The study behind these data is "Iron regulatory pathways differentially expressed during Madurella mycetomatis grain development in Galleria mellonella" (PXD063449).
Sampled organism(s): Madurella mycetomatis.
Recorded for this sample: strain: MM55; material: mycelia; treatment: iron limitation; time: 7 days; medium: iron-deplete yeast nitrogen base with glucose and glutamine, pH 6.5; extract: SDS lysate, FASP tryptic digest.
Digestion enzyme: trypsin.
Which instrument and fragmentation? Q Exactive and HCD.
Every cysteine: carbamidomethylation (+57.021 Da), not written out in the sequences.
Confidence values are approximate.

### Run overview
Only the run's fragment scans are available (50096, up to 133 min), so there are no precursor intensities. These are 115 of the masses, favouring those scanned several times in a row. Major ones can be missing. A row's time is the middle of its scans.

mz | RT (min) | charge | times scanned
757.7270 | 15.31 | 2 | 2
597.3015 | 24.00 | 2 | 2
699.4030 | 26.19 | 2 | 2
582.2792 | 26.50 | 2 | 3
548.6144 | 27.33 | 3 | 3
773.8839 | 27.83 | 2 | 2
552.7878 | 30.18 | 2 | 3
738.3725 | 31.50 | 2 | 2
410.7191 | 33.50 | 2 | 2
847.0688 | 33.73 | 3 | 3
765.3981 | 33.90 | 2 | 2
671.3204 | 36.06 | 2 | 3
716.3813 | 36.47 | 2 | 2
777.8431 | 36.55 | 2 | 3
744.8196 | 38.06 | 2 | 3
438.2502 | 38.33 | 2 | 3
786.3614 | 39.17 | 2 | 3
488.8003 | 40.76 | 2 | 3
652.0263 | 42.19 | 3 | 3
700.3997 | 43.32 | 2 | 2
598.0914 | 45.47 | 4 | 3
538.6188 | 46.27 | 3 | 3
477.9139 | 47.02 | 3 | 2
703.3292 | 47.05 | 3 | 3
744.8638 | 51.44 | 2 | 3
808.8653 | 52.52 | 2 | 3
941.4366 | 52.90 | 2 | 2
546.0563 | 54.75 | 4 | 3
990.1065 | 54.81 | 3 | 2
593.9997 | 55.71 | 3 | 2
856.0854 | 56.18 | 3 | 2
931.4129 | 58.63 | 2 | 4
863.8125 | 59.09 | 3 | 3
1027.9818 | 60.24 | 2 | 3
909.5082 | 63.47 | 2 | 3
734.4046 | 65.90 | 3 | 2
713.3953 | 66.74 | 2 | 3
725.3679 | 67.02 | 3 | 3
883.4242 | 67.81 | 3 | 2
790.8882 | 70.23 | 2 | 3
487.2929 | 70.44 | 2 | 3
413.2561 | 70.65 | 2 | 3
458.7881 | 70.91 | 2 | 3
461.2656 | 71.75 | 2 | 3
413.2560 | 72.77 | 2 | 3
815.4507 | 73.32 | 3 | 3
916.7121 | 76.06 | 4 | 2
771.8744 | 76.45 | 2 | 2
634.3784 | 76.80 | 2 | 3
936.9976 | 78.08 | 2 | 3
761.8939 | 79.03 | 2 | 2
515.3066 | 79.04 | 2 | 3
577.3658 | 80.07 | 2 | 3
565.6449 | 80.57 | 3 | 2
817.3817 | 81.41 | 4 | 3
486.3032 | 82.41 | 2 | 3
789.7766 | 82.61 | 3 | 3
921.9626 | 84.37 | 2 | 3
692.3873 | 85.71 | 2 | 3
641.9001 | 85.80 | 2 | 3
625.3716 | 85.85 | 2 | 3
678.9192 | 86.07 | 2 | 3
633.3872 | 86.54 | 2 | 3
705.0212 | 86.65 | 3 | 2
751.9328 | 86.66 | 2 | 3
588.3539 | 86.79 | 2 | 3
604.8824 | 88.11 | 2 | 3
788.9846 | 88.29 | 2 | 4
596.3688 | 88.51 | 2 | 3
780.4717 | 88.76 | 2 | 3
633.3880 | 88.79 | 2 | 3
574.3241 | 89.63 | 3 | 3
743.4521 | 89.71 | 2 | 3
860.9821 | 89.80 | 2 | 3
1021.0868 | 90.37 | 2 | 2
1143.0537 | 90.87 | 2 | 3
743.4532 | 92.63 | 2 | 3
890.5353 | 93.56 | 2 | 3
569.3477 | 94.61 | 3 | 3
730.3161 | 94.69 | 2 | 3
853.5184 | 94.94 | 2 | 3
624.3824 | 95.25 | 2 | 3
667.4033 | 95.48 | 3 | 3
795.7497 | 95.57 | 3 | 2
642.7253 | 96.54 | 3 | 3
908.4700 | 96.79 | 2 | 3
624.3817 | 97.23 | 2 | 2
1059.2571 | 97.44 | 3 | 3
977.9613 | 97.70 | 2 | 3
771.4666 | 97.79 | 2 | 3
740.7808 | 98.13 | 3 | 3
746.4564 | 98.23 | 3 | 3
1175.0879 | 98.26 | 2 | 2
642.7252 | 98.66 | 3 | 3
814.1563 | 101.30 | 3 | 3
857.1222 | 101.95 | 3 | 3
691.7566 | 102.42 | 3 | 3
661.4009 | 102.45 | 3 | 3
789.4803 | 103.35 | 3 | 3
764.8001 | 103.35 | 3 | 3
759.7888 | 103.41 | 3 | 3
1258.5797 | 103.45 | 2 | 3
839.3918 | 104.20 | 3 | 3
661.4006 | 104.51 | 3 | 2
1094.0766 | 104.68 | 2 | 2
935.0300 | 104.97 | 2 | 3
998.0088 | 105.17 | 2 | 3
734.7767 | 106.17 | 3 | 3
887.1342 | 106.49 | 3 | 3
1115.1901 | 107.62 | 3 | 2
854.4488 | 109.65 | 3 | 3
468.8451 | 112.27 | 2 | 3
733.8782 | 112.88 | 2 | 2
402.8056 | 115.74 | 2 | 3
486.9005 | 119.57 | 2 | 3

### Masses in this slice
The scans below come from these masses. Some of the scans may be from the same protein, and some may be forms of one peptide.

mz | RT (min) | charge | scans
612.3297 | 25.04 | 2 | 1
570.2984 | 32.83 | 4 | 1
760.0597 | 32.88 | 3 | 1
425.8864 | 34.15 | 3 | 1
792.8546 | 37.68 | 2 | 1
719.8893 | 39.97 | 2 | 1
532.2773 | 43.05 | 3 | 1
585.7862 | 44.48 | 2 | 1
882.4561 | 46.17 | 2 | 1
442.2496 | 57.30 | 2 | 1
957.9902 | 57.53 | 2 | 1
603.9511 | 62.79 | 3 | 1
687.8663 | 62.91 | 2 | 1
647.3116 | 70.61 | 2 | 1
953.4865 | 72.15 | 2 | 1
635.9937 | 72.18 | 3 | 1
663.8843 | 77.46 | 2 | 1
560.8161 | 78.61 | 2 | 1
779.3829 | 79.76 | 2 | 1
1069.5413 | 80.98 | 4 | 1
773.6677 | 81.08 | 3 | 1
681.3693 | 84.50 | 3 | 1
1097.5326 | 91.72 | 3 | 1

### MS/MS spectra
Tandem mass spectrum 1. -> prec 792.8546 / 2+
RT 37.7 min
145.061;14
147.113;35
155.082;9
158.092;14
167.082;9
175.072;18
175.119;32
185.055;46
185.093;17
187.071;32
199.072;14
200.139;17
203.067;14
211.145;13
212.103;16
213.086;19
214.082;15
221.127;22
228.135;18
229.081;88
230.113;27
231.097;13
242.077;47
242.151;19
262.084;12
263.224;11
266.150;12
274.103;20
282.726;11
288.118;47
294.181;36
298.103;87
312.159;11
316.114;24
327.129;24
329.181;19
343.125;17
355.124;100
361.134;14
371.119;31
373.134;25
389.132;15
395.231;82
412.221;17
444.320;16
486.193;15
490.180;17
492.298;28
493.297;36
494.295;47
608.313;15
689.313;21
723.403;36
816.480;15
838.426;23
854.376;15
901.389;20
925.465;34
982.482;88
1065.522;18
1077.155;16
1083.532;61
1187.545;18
Call: (ac)-ADSGETGSDTQVTFK, probability 99%
Fragment assignments:
145.061,SG internal
147.113,y1
175.072,DS-CO internal
185.055,DS-H2O internal
187.071,GE internal
200.139,QV-CO internal
203.067,DS internal
212.103,TQ-H2O internal
213.086,ET-H2O internal
228.135,QV internal
229.081,b2
230.113,TQ internal
231.097,ET internal
274.103,SGE internal
288.118,a3
294.181,y2
298.103,b3-H2O
316.114,b3
329.181,TQV internal
355.124,b4-H2O
361.134,TGSD internal
373.134,b4
389.132,DSGE internal
395.231,y3
494.295,y4
723.403,y6
838.426,y7
925.465,y8
982.482,y9
1065.522,y10-H2O
1083.532,y10

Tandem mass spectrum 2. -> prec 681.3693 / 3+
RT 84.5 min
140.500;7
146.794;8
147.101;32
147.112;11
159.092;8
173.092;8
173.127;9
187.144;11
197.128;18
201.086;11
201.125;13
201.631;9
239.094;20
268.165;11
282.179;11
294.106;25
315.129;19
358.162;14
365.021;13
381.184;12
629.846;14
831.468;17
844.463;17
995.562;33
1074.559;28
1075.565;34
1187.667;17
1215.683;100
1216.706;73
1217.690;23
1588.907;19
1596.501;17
Call: LTAENLAAAITEALRPEMK, probability 90%
Fragment assignments:
147.112,y1
187.144,a2
197.128,b2-H2O
268.165,b3-H2O
629.846,y11++
844.463,y7
1074.559,y9
1075.565,y9 13C

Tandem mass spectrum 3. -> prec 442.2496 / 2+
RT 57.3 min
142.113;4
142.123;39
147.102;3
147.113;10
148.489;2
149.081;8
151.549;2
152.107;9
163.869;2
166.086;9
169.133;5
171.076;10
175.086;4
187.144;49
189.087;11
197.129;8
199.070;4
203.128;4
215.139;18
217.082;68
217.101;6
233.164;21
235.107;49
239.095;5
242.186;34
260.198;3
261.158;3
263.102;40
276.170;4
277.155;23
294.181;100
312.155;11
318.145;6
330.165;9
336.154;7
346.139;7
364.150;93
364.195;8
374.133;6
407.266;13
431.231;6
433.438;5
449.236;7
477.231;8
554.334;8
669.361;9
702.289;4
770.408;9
Call: (ac)-SSLFFIK, probability 75%
Fragment assignments:
147.113,y1
189.087,a2
199.070,b2-H2O
217.082,b2
242.186,y2-H2O
260.198,y2
312.155,b3-H2O
330.165,b3
407.266,y3
449.236,a4
477.231,b4
554.334,y4

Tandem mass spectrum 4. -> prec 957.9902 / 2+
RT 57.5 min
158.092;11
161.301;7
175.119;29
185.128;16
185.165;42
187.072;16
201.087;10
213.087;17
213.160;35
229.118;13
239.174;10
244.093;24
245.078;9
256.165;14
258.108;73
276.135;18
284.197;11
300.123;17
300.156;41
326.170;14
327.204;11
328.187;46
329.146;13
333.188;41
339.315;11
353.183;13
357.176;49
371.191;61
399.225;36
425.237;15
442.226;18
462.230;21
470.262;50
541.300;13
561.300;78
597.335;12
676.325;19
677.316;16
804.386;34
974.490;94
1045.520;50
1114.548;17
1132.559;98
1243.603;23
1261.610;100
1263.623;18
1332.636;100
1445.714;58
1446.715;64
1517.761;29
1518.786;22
Call: VIDAALAESAGLQDVESAR, probability 99%
Fragment assignments:
158.092,y1-NH3
175.119,y1
185.128,AL internal
185.165,a2
187.072,DA internal
201.087,AE internal
213.160,b2
229.118,ID internal
244.093,QD internal
256.165,AAL internal
258.108,DAA internal
300.156,IDA internal
327.204,AALA internal
328.187,b3
333.188,y3
357.176,LQD internal
371.191,IDAA internal
399.225,b4
462.230,y4
470.262,b5
561.300,y5
676.325,y6
804.386,y7
974.490,y9
1045.520,y10
1114.548,y11-H2O
1132.559,y11
1243.603,y12-H2O
1261.610,y12
1332.636,y13
1445.714,y14
1446.715,y14 13C

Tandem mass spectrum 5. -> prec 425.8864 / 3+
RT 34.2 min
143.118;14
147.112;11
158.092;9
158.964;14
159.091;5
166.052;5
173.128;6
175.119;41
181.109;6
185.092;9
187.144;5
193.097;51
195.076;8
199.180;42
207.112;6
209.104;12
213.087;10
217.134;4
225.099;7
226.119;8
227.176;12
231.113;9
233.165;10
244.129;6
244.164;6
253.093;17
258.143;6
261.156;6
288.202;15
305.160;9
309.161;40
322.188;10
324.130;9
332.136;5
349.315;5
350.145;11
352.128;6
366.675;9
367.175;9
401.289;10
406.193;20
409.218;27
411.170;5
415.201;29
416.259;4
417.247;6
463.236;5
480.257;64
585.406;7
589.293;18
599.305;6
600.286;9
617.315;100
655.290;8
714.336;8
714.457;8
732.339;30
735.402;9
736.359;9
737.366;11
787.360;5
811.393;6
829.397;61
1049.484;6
Call: LLGYPDHASFR, probability 99%
Fragment assignments:
158.092,y1-NH3
175.119,y1
181.109,HA-CO internal
185.092,PD-CO internal
199.180,a2
209.104,HA internal
213.087,PD internal
225.099,DH-CO internal
227.176,b2
253.093,DH internal
305.160,y2-NH3
309.161,y5++
322.188,y2
324.130,DHA internal
350.145,PDH internal
366.675,y6++
406.193,y7-H2O++
409.218,y3
415.201,y7++
463.236,y4-NH3
480.257,y4
599.305,y5-H2O
600.286,y5-NH3
617.315,y5
714.336,y6-H2O
732.339,y6
811.393,y7-H2O
829.397,y7
1049.484,y9

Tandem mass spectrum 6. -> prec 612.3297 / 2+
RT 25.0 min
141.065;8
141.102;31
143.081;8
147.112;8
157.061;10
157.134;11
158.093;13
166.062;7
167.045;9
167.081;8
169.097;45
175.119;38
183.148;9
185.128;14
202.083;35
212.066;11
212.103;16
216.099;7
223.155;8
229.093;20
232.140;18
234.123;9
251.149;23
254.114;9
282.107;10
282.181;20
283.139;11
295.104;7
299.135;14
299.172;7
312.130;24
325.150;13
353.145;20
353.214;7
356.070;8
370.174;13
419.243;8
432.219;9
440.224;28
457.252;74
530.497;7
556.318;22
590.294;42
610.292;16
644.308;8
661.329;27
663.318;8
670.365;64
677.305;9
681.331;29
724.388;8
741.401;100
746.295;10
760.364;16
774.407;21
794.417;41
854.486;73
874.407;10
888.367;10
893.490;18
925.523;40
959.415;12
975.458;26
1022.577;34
Call: SNPALANVPNAR, probability 99%
Fragment assignments:
141.102,PA-CO internal
157.134,AL-CO internal
158.093,y1-NH3
169.097,PA internal
175.119,y1
185.128,AL internal
202.083,b2
212.103,NP internal
282.107,b3-NH3
282.181,PAL internal
283.139,NPA internal
299.135,b3
299.172,LAN internal
353.145,b4-NH3
370.174,b4
440.224,y4-NH3
457.252,y4
556.318,y5
670.365,y6
741.401,y7
854.486,y8
925.523,y9
1022.577,y10
Likely co-fragmented peptide: AADDKSANDAVLASAAEGR, 3+, precursor 611.30. Ions: b2 143.081, y2 232.140, y4 432.219, y6 590.294, y7 661.329, y8 774.407, b9 888.367

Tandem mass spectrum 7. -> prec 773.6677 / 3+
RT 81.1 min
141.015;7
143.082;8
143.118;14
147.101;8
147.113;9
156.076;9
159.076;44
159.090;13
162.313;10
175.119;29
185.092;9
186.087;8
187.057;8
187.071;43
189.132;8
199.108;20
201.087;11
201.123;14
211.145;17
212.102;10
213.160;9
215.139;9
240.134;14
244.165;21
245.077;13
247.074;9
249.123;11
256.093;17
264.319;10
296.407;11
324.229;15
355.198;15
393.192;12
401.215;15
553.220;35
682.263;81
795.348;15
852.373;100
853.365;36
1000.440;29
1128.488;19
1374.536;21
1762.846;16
Call: DASTEAEKIMDEFGIECSMR, probability 90%
Fragment assignments:
159.076,a2
175.119,y1
187.071,b2
201.087,EA internal
245.077,DE internal
247.074,MD internal
256.093,b3-H2O
393.192,y3
553.220,y4
682.263,y5
795.348,y6
852.373,y7
1128.488,y9
1374.536,y11

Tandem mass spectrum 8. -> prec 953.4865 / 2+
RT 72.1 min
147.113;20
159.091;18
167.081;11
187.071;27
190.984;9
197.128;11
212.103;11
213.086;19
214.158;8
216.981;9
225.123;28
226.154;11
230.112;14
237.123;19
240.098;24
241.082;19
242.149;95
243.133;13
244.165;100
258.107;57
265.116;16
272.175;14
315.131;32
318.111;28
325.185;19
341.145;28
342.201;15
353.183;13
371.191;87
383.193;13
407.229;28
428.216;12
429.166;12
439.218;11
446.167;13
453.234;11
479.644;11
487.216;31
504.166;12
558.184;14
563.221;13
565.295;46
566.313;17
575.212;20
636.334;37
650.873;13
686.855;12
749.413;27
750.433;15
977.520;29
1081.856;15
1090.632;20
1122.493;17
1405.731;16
Call: IQEMGEQLLDLAGTYPK, probability 99%
Fragment assignments:
147.113,y1
187.071,GE internal
212.103,AGT-H2O internal
214.158,a2
225.123,b2-NH3
226.154,y2-H2O
230.112,AGT internal
237.123,TY-CO internal
240.098,QE-H2O internal
242.149,b2
244.165,y2
258.107,QE internal
265.116,TY internal
315.131,GEQ internal
318.111,EMG internal
342.201,LLD internal
353.183,b3-H2O
371.191,b3
407.229,y3
428.216,GEQL internal
446.167,QEMG internal
565.295,y5
636.334,y6
749.413,y7
977.520,y9

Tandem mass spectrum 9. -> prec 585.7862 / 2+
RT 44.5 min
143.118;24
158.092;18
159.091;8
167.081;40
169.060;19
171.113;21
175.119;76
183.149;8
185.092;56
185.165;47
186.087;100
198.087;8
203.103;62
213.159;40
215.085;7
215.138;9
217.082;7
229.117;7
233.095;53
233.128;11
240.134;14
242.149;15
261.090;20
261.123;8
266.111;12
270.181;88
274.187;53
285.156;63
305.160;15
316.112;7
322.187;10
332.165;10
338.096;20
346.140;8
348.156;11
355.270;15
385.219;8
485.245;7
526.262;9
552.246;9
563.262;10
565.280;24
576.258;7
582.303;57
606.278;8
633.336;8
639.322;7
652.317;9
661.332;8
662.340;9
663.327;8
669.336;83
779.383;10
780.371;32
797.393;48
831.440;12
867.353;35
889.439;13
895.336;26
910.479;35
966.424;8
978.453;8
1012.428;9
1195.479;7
Call: EMLQSPYFR, probability 99%
Fragment assignments:
158.092,y1-NH3
175.119,y1
233.095,a2
261.090,b2
305.160,y2-NH3
322.187,y2
348.156,SPY internal
485.245,y3
565.280,y4-NH3
582.303,y4
669.336,y5
779.383,y6-H2O
780.371,y6-NH3
797.393,y6
910.479,y7

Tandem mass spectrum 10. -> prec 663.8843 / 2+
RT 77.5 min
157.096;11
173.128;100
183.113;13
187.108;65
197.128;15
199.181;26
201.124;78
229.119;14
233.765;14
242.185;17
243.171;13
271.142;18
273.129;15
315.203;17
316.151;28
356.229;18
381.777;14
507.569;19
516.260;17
Call: SLLDSLVGNIKPA, probability 70%
Fragment assignments:
157.096,VG internal
173.128,a2
183.113,b2-H2O
187.108,y2
201.124,b2
229.119,LD internal
242.185,IK internal
271.142,VGN internal
315.203,y3
316.151,LDS internal
356.229,NIK internal
516.260,b5

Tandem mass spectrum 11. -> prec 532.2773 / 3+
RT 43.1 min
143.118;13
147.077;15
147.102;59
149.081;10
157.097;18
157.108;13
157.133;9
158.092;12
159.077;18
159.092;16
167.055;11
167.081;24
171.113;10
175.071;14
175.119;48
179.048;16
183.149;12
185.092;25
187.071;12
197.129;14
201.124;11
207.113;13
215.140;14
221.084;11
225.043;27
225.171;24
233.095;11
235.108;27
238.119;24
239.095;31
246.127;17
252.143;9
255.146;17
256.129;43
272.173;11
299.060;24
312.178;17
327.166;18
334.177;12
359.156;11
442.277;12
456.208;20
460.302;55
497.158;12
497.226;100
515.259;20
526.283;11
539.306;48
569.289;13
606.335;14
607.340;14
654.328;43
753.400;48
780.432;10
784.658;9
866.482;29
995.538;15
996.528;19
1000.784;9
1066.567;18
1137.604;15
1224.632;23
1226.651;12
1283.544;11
Call: SSVPSAAELVDNIHR, probability 99%
Fragment assignments:
147.077,a2
157.108,y1-H2O
158.092,y1-NH3
175.071,b2
175.119,y1
256.129,b3-H2O
312.178,y2
327.166,PSAA internal
359.156,SAAE internal
456.208,PSAAE internal
539.306,y4
569.289,PSAAEL internal
654.328,y5
753.400,y6
866.482,y7
995.538,y8
1066.567,y9
1137.604,y10
1224.632,y11

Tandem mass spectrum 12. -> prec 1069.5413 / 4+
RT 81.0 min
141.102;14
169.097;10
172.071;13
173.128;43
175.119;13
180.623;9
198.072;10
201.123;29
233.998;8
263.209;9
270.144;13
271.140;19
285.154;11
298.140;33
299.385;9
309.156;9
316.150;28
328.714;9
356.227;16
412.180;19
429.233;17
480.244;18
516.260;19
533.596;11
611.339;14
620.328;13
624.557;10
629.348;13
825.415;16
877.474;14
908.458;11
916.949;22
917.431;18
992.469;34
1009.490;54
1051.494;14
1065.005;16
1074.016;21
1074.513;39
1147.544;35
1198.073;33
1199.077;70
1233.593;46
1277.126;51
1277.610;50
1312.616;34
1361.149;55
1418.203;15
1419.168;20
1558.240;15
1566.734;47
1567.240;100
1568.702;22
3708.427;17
Call: SLLDSLVGNIKPAENPASATFESVIRPQTEDENESSLSAR as its M+3 isotope, probability 85%
Fragment assignments:
141.102,PA-CO internal
169.097,PA internal
172.071,GN internal
173.128,a2
175.119,y1
201.123,b2
271.140,VGN internal
285.154,GNI internal
298.140,PAE internal
316.150,LDS internal
356.227,NIK internal
412.180,PAEN internal
429.233,b4
516.260,b5
611.339,b6-H2O
620.328,y6
629.348,b6
992.469,y9
1009.490,y18++
1065.005,y19-H2O++
1074.016,y19++
1074.513,y19++ 13C
1147.544,y20++
1198.073,y21++
1233.593,y22++
1312.616,y24++
1361.149,y25++
1558.240,y29-NH3++
1566.734,y29++
1567.240,y29++ 13C

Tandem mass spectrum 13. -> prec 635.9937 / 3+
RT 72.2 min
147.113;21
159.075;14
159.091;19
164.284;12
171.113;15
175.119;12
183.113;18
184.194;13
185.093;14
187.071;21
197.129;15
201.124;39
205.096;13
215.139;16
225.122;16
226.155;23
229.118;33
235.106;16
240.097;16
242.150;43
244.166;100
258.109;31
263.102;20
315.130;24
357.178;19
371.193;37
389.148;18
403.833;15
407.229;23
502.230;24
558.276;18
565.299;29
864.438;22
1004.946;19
The same neutral mass as scan 8, in a different charge state and at about the same time. Recurring here: scan 8's b2, b3, y1, y2, y3 and y5.
Call: IQEMGEQLLDLAGTYPK, probability 99%
Fragment assignments:
147.113,y1
159.075,GT internal
187.071,GE internal
201.124,LD-CO internal
225.122,b2-NH3
226.155,y2-H2O
229.118,LD internal
240.097,QE-H2O internal
242.150,b2
244.166,y2
258.109,QE internal
315.130,GEQ internal
357.178,DLAG internal
371.193,b3
389.148,QEM internal
407.229,y3
502.230,b4
565.299,y5
864.438,y8

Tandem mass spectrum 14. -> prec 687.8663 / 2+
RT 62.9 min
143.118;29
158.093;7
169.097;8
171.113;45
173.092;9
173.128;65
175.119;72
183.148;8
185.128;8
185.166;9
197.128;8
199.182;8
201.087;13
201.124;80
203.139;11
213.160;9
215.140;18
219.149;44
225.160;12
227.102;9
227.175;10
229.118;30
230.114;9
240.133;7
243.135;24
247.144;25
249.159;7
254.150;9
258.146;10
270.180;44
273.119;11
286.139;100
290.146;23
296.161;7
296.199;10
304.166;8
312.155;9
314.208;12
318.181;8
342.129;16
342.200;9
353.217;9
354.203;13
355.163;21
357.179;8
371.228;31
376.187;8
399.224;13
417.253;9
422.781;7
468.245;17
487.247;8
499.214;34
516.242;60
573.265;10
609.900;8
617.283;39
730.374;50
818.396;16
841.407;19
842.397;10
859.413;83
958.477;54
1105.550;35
Call: GLVFVELTPEDR, probability 99%
Fragment assignments:
143.118,a2
158.093,y1-NH3
171.113,b2
175.119,y1
185.166,LV-CO internal
197.128,LT-H2O internal
201.124,VE-CO internal
213.160,LV internal
215.140,LT internal
219.149,VF-CO internal
227.102,PE internal
229.118,VE internal
243.135,EL internal
247.144,VF internal
270.180,b3
273.119,y2-NH3
290.146,y2
342.129,PED internal
342.200,VEL internal
357.179,y6-NH3++
376.187,FVE internal
417.253,b4
499.214,y4-NH3
516.242,y4
617.283,y5
730.374,y6
841.407,y7-H2O
842.397,y7-NH3
859.413,y7
958.477,y8
1105.550,y9

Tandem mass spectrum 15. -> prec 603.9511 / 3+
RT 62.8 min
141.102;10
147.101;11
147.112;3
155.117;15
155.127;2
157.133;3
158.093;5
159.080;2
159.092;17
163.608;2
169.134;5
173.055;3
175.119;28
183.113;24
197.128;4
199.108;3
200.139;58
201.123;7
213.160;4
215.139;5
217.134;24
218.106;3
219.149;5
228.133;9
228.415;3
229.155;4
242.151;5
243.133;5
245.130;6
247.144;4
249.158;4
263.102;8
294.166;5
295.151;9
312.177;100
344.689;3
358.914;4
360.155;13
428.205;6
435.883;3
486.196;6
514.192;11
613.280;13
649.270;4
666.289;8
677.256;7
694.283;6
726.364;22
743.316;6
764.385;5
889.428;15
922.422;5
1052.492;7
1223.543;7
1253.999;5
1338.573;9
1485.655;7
Call: NLPFDGNYYLWDHR, probability 99%
Fragment assignments:
158.093,y1-NH3
159.092,immonium W
173.055,DG internal
175.119,y1
200.139,a2
228.133,b2
263.102,FD internal
294.166,y2-H2O
295.151,y2-NH3
312.177,y2
360.155,PFD internal
613.280,y4
694.283,PFDGNY internal
726.364,y5
743.316,y11++
889.428,y6
1052.492,y7
1223.543,y9
1338.573,y10
1485.655,y11

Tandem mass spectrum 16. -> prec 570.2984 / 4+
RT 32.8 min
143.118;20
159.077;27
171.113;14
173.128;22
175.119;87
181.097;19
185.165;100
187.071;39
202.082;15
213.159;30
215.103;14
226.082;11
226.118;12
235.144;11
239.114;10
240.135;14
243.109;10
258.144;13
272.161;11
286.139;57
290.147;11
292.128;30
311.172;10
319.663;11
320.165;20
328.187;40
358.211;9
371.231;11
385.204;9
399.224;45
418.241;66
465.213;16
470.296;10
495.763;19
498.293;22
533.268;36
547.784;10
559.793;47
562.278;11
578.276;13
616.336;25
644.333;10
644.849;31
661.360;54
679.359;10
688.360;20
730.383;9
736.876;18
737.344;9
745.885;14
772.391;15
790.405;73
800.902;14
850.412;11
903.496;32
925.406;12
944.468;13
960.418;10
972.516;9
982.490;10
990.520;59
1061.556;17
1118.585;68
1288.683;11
Call: LVDAVYQNSGLGASIEKDKDR, probability 99%
Fragment assignments:
143.118,AV-CO internal
159.077,AS internal
171.113,AV internal
175.119,y1
185.165,a2
187.071,DA internal
202.082,NS internal
213.159,b2
215.103,VD internal
240.135,EK-H2O internal
243.109,QN internal
258.144,EK internal
272.161,ASI internal
286.139,VDA internal
290.147,y2
292.128,YQ internal
328.187,b3
371.231,a4
399.224,b4
418.241,y3
470.296,a5
495.763,y8++
498.293,b5
533.268,y4
559.793,y10++
616.336,y11++
644.333,y5-NH3
644.849,y12++
661.360,b6
679.359,y13-H2O++
688.360,y13++
736.876,y14-NH3++
772.391,b7-NH3
790.405,y6
800.902,y15-NH3++
903.496,y7
972.516,y8-H2O
990.520,y8
1061.556,y9
1118.585,y10
1288.683,y12

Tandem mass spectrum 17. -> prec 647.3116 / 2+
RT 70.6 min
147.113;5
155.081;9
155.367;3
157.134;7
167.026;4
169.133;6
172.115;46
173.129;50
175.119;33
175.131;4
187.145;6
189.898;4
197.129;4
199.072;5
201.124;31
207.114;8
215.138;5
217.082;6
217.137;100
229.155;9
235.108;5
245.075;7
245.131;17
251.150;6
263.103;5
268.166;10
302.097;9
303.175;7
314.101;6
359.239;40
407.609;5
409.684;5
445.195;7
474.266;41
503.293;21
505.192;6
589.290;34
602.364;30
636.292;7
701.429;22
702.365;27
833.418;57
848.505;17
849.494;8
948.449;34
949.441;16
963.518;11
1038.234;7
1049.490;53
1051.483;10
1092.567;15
Call: MLTDMIDDALR, probability 99%
Fragment assignments:
175.119,y1
187.145,LT-CO internal
197.129,LT-H2O internal
199.072,TD-H2O internal
215.138,LT internal
217.082,TD internal
217.137,a2
245.131,b2
302.097,DDA internal
359.239,y3
474.266,y4
589.290,y5
833.418,y7
948.449,y8
1049.490,y9
Likely co-fragmented peptide: SLEDFVVSLQR, 2+, precursor 646.85. Ions: b2 201.124, y2 303.175, b4 445.195, y4 503.293, y5 602.364, y6 701.429, y8 963.518, y9 1092.567

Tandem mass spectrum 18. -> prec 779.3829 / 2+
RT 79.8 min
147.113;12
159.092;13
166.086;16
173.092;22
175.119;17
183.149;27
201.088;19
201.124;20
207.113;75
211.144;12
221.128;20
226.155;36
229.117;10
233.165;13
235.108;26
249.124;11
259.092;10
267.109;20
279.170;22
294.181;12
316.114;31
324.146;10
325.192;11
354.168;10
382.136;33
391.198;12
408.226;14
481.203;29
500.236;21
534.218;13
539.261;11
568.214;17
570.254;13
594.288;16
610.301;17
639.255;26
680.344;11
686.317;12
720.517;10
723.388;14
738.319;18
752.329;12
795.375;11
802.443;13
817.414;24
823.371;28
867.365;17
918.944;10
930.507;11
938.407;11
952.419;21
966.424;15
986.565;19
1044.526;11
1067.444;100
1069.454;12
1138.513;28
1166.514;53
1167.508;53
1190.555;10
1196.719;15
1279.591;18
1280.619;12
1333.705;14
Call: AEDIAWHEDVIIF, probability 99%
Fragment assignments:
159.092,immonium W
166.086,y1
173.092,a2
201.088,b2
279.170,y2
316.114,b3
382.136,HED internal
481.203,HEDV internal
500.236,b5
534.218,b9++
568.214,WHED internal
686.317,b6
795.375,a7
823.371,b7
952.419,b8
1067.444,b9
1138.513,a10
1166.514,b10
1167.508,b10 13C
1279.591,b11

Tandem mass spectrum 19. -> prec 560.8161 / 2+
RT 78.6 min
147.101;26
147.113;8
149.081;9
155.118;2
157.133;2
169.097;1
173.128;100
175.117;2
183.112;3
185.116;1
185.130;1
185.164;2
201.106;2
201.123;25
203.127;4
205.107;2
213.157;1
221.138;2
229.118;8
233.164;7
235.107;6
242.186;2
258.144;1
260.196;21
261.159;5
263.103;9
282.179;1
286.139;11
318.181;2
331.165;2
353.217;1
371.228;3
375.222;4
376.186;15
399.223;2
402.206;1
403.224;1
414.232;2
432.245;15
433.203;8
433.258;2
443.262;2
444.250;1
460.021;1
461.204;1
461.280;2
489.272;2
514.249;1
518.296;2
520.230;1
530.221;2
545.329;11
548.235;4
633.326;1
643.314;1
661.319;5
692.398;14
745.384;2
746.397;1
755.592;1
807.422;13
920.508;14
Call: TVLDFLGDLK, probability 99%
Fragment assignments:
147.113,y1
173.128,a2
183.112,b2-H2O
201.123,b2
229.118,LD internal
233.164,FL-CO internal
235.107,DF-CO internal
242.186,y2-H2O
260.196,y2
261.159,FL internal
263.103,DF internal
286.139,LGD internal
318.181,FLG internal
375.222,y3
376.186,LDF internal
399.223,LGDL internal
414.232,y4-H2O
432.245,y4
489.272,LDFL internal
545.329,y5
692.398,y6
807.422,y7
920.508,y8

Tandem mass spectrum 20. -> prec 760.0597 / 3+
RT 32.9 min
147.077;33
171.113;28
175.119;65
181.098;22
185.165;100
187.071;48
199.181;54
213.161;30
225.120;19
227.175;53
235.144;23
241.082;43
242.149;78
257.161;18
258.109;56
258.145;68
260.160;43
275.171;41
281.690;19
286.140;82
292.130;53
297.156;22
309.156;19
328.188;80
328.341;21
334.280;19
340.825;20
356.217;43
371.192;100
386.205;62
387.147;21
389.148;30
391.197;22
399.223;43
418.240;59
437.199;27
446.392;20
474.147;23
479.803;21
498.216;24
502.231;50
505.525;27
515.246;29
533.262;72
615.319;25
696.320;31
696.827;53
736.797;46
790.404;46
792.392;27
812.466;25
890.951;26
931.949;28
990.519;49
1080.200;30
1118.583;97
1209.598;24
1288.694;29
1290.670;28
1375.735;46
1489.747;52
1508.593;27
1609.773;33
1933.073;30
Same neutral mass as scan 16, at another charge and at about the same time. Recurring here: that scan's b4, y1, y3, y4, y6, y8, y10 and y12.
Call: LVDAVYQNSGLGASIEKDKDR, probability 99%
Fragment assignments:
175.119,y1
185.165,a2
213.161,b2
242.149,LGA internal
258.145,SGL internal
286.140,VDA internal
328.188,b3
391.197,VYQ internal
399.223,b4
418.240,y3
533.262,y4
790.404,y6
890.951,y16++
931.949,y17-NH3++
990.519,y8
1118.583,y10
1288.694,y12
1375.735,y13
1489.747,y14

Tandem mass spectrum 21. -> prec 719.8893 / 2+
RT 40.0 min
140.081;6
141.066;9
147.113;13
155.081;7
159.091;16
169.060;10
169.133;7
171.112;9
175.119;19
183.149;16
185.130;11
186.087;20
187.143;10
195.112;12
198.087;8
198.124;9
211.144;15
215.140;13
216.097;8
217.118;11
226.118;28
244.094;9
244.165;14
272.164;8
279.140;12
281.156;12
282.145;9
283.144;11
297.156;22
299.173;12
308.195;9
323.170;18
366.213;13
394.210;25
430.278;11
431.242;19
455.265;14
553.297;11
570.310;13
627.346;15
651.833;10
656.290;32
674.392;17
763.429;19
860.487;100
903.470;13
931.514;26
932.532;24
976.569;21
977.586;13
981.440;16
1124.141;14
Call: ANPPQAPPLFTGTK, probability 99%
Fragment assignments:
147.113,y1
169.060,b2-NH3
186.087,b2
283.144,b3
297.156,PQA internal
308.195,PPL internal
323.170,PPQ internal
394.210,PPQA internal
455.265,PPLF internal
553.297,y5
570.310,y11-NH3++
627.346,y12++
763.429,y7
860.487,y8
931.514,y9

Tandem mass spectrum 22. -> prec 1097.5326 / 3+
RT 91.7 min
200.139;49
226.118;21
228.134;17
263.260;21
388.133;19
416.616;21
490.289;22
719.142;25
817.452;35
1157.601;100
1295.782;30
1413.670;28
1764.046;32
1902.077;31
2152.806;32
Call: NLNEEN(deam)GGIWFTKEDLDGVPQDVLDTLEK as its M+1 isotope, probability 45%; alternatively NLN(deam)EENGGIWFTKEDLDGVPQDVLDTLEK as its M+1 isotope, probability 10%
Fragment assignments (top candidate):
200.139,a2
226.118,PQ internal
228.134,b2
490.289,y4
817.452,y7
1157.601,y10

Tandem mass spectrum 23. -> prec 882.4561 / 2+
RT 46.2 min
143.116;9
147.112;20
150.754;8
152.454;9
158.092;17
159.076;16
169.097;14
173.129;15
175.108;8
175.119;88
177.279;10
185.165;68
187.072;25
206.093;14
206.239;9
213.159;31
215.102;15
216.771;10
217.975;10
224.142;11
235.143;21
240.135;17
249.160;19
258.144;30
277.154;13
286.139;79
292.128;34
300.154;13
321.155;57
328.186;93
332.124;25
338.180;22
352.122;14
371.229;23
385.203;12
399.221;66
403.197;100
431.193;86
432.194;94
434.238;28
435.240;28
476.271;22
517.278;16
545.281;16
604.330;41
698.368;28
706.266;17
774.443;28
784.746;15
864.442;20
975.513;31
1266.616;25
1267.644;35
Against scan 20, this peptide measures about 514.26 Da lighter. Shared peaks include that scan's b2, b3 and b4. Moved by the same mass: that scan's y8 to 476.271 (y4 here), y10 to 604.330 (y6 here), y12 to 774.443 (y8 here).
Call: LVDAVYQNSGLGASIEK, probability 90%
Fragment assignments:
147.112,y1
185.165,a2
213.159,b2
258.144,y2-H2O
286.139,VDA internal
328.186,b3
371.229,y3-H2O
399.221,b4
476.271,y4
604.330,y6
774.443,y8
975.513,y10
1266.616,y12

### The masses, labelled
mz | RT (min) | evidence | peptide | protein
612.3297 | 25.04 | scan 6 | SNPALANVPNAR | Deubiquitination-protection protein dph1 (A0A175W9L1)
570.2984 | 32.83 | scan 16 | LVDAVYQNSGLGASIEKDKDR | Saccharolysin (A0A175W1E2)
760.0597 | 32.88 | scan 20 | LVDAVYQNSGLGASIEKDKDR | Saccharolysin (A0A175W1E2)
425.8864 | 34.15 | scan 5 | LLGYPDHASFR | Saccharolysin (A0A175W1E2)
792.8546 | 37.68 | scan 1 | (ac)-ADSGETGSDTQVTFK | Deubiquitination-protection protein dph1 (A0A175W9L1)
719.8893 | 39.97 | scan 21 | ANPPQAPPLFTGTK | Saccharolysin (A0A175W1E2)
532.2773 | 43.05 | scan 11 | SSVPSAAELVDNIHR | Uncharacterized protein (A0A175VT98)
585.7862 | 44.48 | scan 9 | EMLQSPYFR | Deubiquitination-protection protein dph1 (A0A175W9L1)
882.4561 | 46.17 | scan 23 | LVDAVYQNSGLGASIEK | Saccharolysin (A0A175W1E2)
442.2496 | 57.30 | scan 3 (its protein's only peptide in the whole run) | (ac)-SSLFFIK (uncertain) | Uncharacterized protein (A0A175WA06), if the peptide is right (rests on one peptide)
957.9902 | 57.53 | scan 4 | VIDAALAESAGLQDVESAR | Saccharolysin (A0A175W1E2)
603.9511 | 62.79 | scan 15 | NLPFDGNYYLWDHR | Saccharolysin (A0A175W1E2)
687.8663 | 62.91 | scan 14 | GLVFVELTPEDR | Saccharolysin (A0A175W1E2)
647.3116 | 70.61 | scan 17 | MLTDMIDDALR | Uncharacterized protein (A0A175VT98)
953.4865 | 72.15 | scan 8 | IQEMGEQLLDLAGTYPK | Uncharacterized protein (A0A175VT98)
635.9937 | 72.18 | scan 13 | IQEMGEQLLDLAGTYPK | Uncharacterized protein (A0A175VT98)
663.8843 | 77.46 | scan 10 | SLLDSLVGNIKPA (uncertain) | Saccharolysin (A0A175W1E2), if the peptide is right
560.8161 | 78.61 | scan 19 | TVLDFLGDLK | Saccharolysin (A0A175W1E2)
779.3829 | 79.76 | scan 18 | AEDIAWHEDVIIF | Saccharolysin (A0A175W1E2)
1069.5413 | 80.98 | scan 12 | SLLDSLVGNIKPAENPASATFESVIRPQTEDENESSLSAR as its M+3 isotope | Saccharolysin (A0A175W1E2)
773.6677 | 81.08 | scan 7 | DASTEAEKIMDEFGIECSMR | Saccharolysin (A0A175W1E2)
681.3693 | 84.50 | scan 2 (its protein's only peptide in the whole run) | LTAENLAAAITEALRPEMK | Sterol 3-beta-glucosyltransferase (A0A175WDX7) (rests on one peptide)
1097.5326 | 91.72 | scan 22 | NLNEEN(deam)GGIWFTKEDLDGVPQDVLDTLEK as its M+1 isotope (only a guess) | Saccharolysin (A0A175W1E2), if the peptide is right

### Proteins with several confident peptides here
- Scans 1, 6 and 9: 3 peptides of Deubiquitination-protection protein dph1 (MMYC01_204149, A0A175W9L1). These scans cover residues 2-16 and 185-205 of its 433 residues.
- Scans 4, 5, 7, 12, 14, 15, 16, 18, 19, 20, 21 and 23: 11 peptides of Saccharolysin (MMYC01_204941, A0A175W1E2). These scans cover residues 5-18, 34-73, 89-108, 114-153, 285-295, 306-315, 341-354, 394-405 and 414-426 of its 727 residues. Scans 10 and 22 may belong here too.
- Scans 8, 11, 13 and 17: 3 peptides of Uncharacterized protein (MMYC01_209694, A0A175VT98). These scans cover residues 103-117, 271-287 and 555-565 of its 740 residues.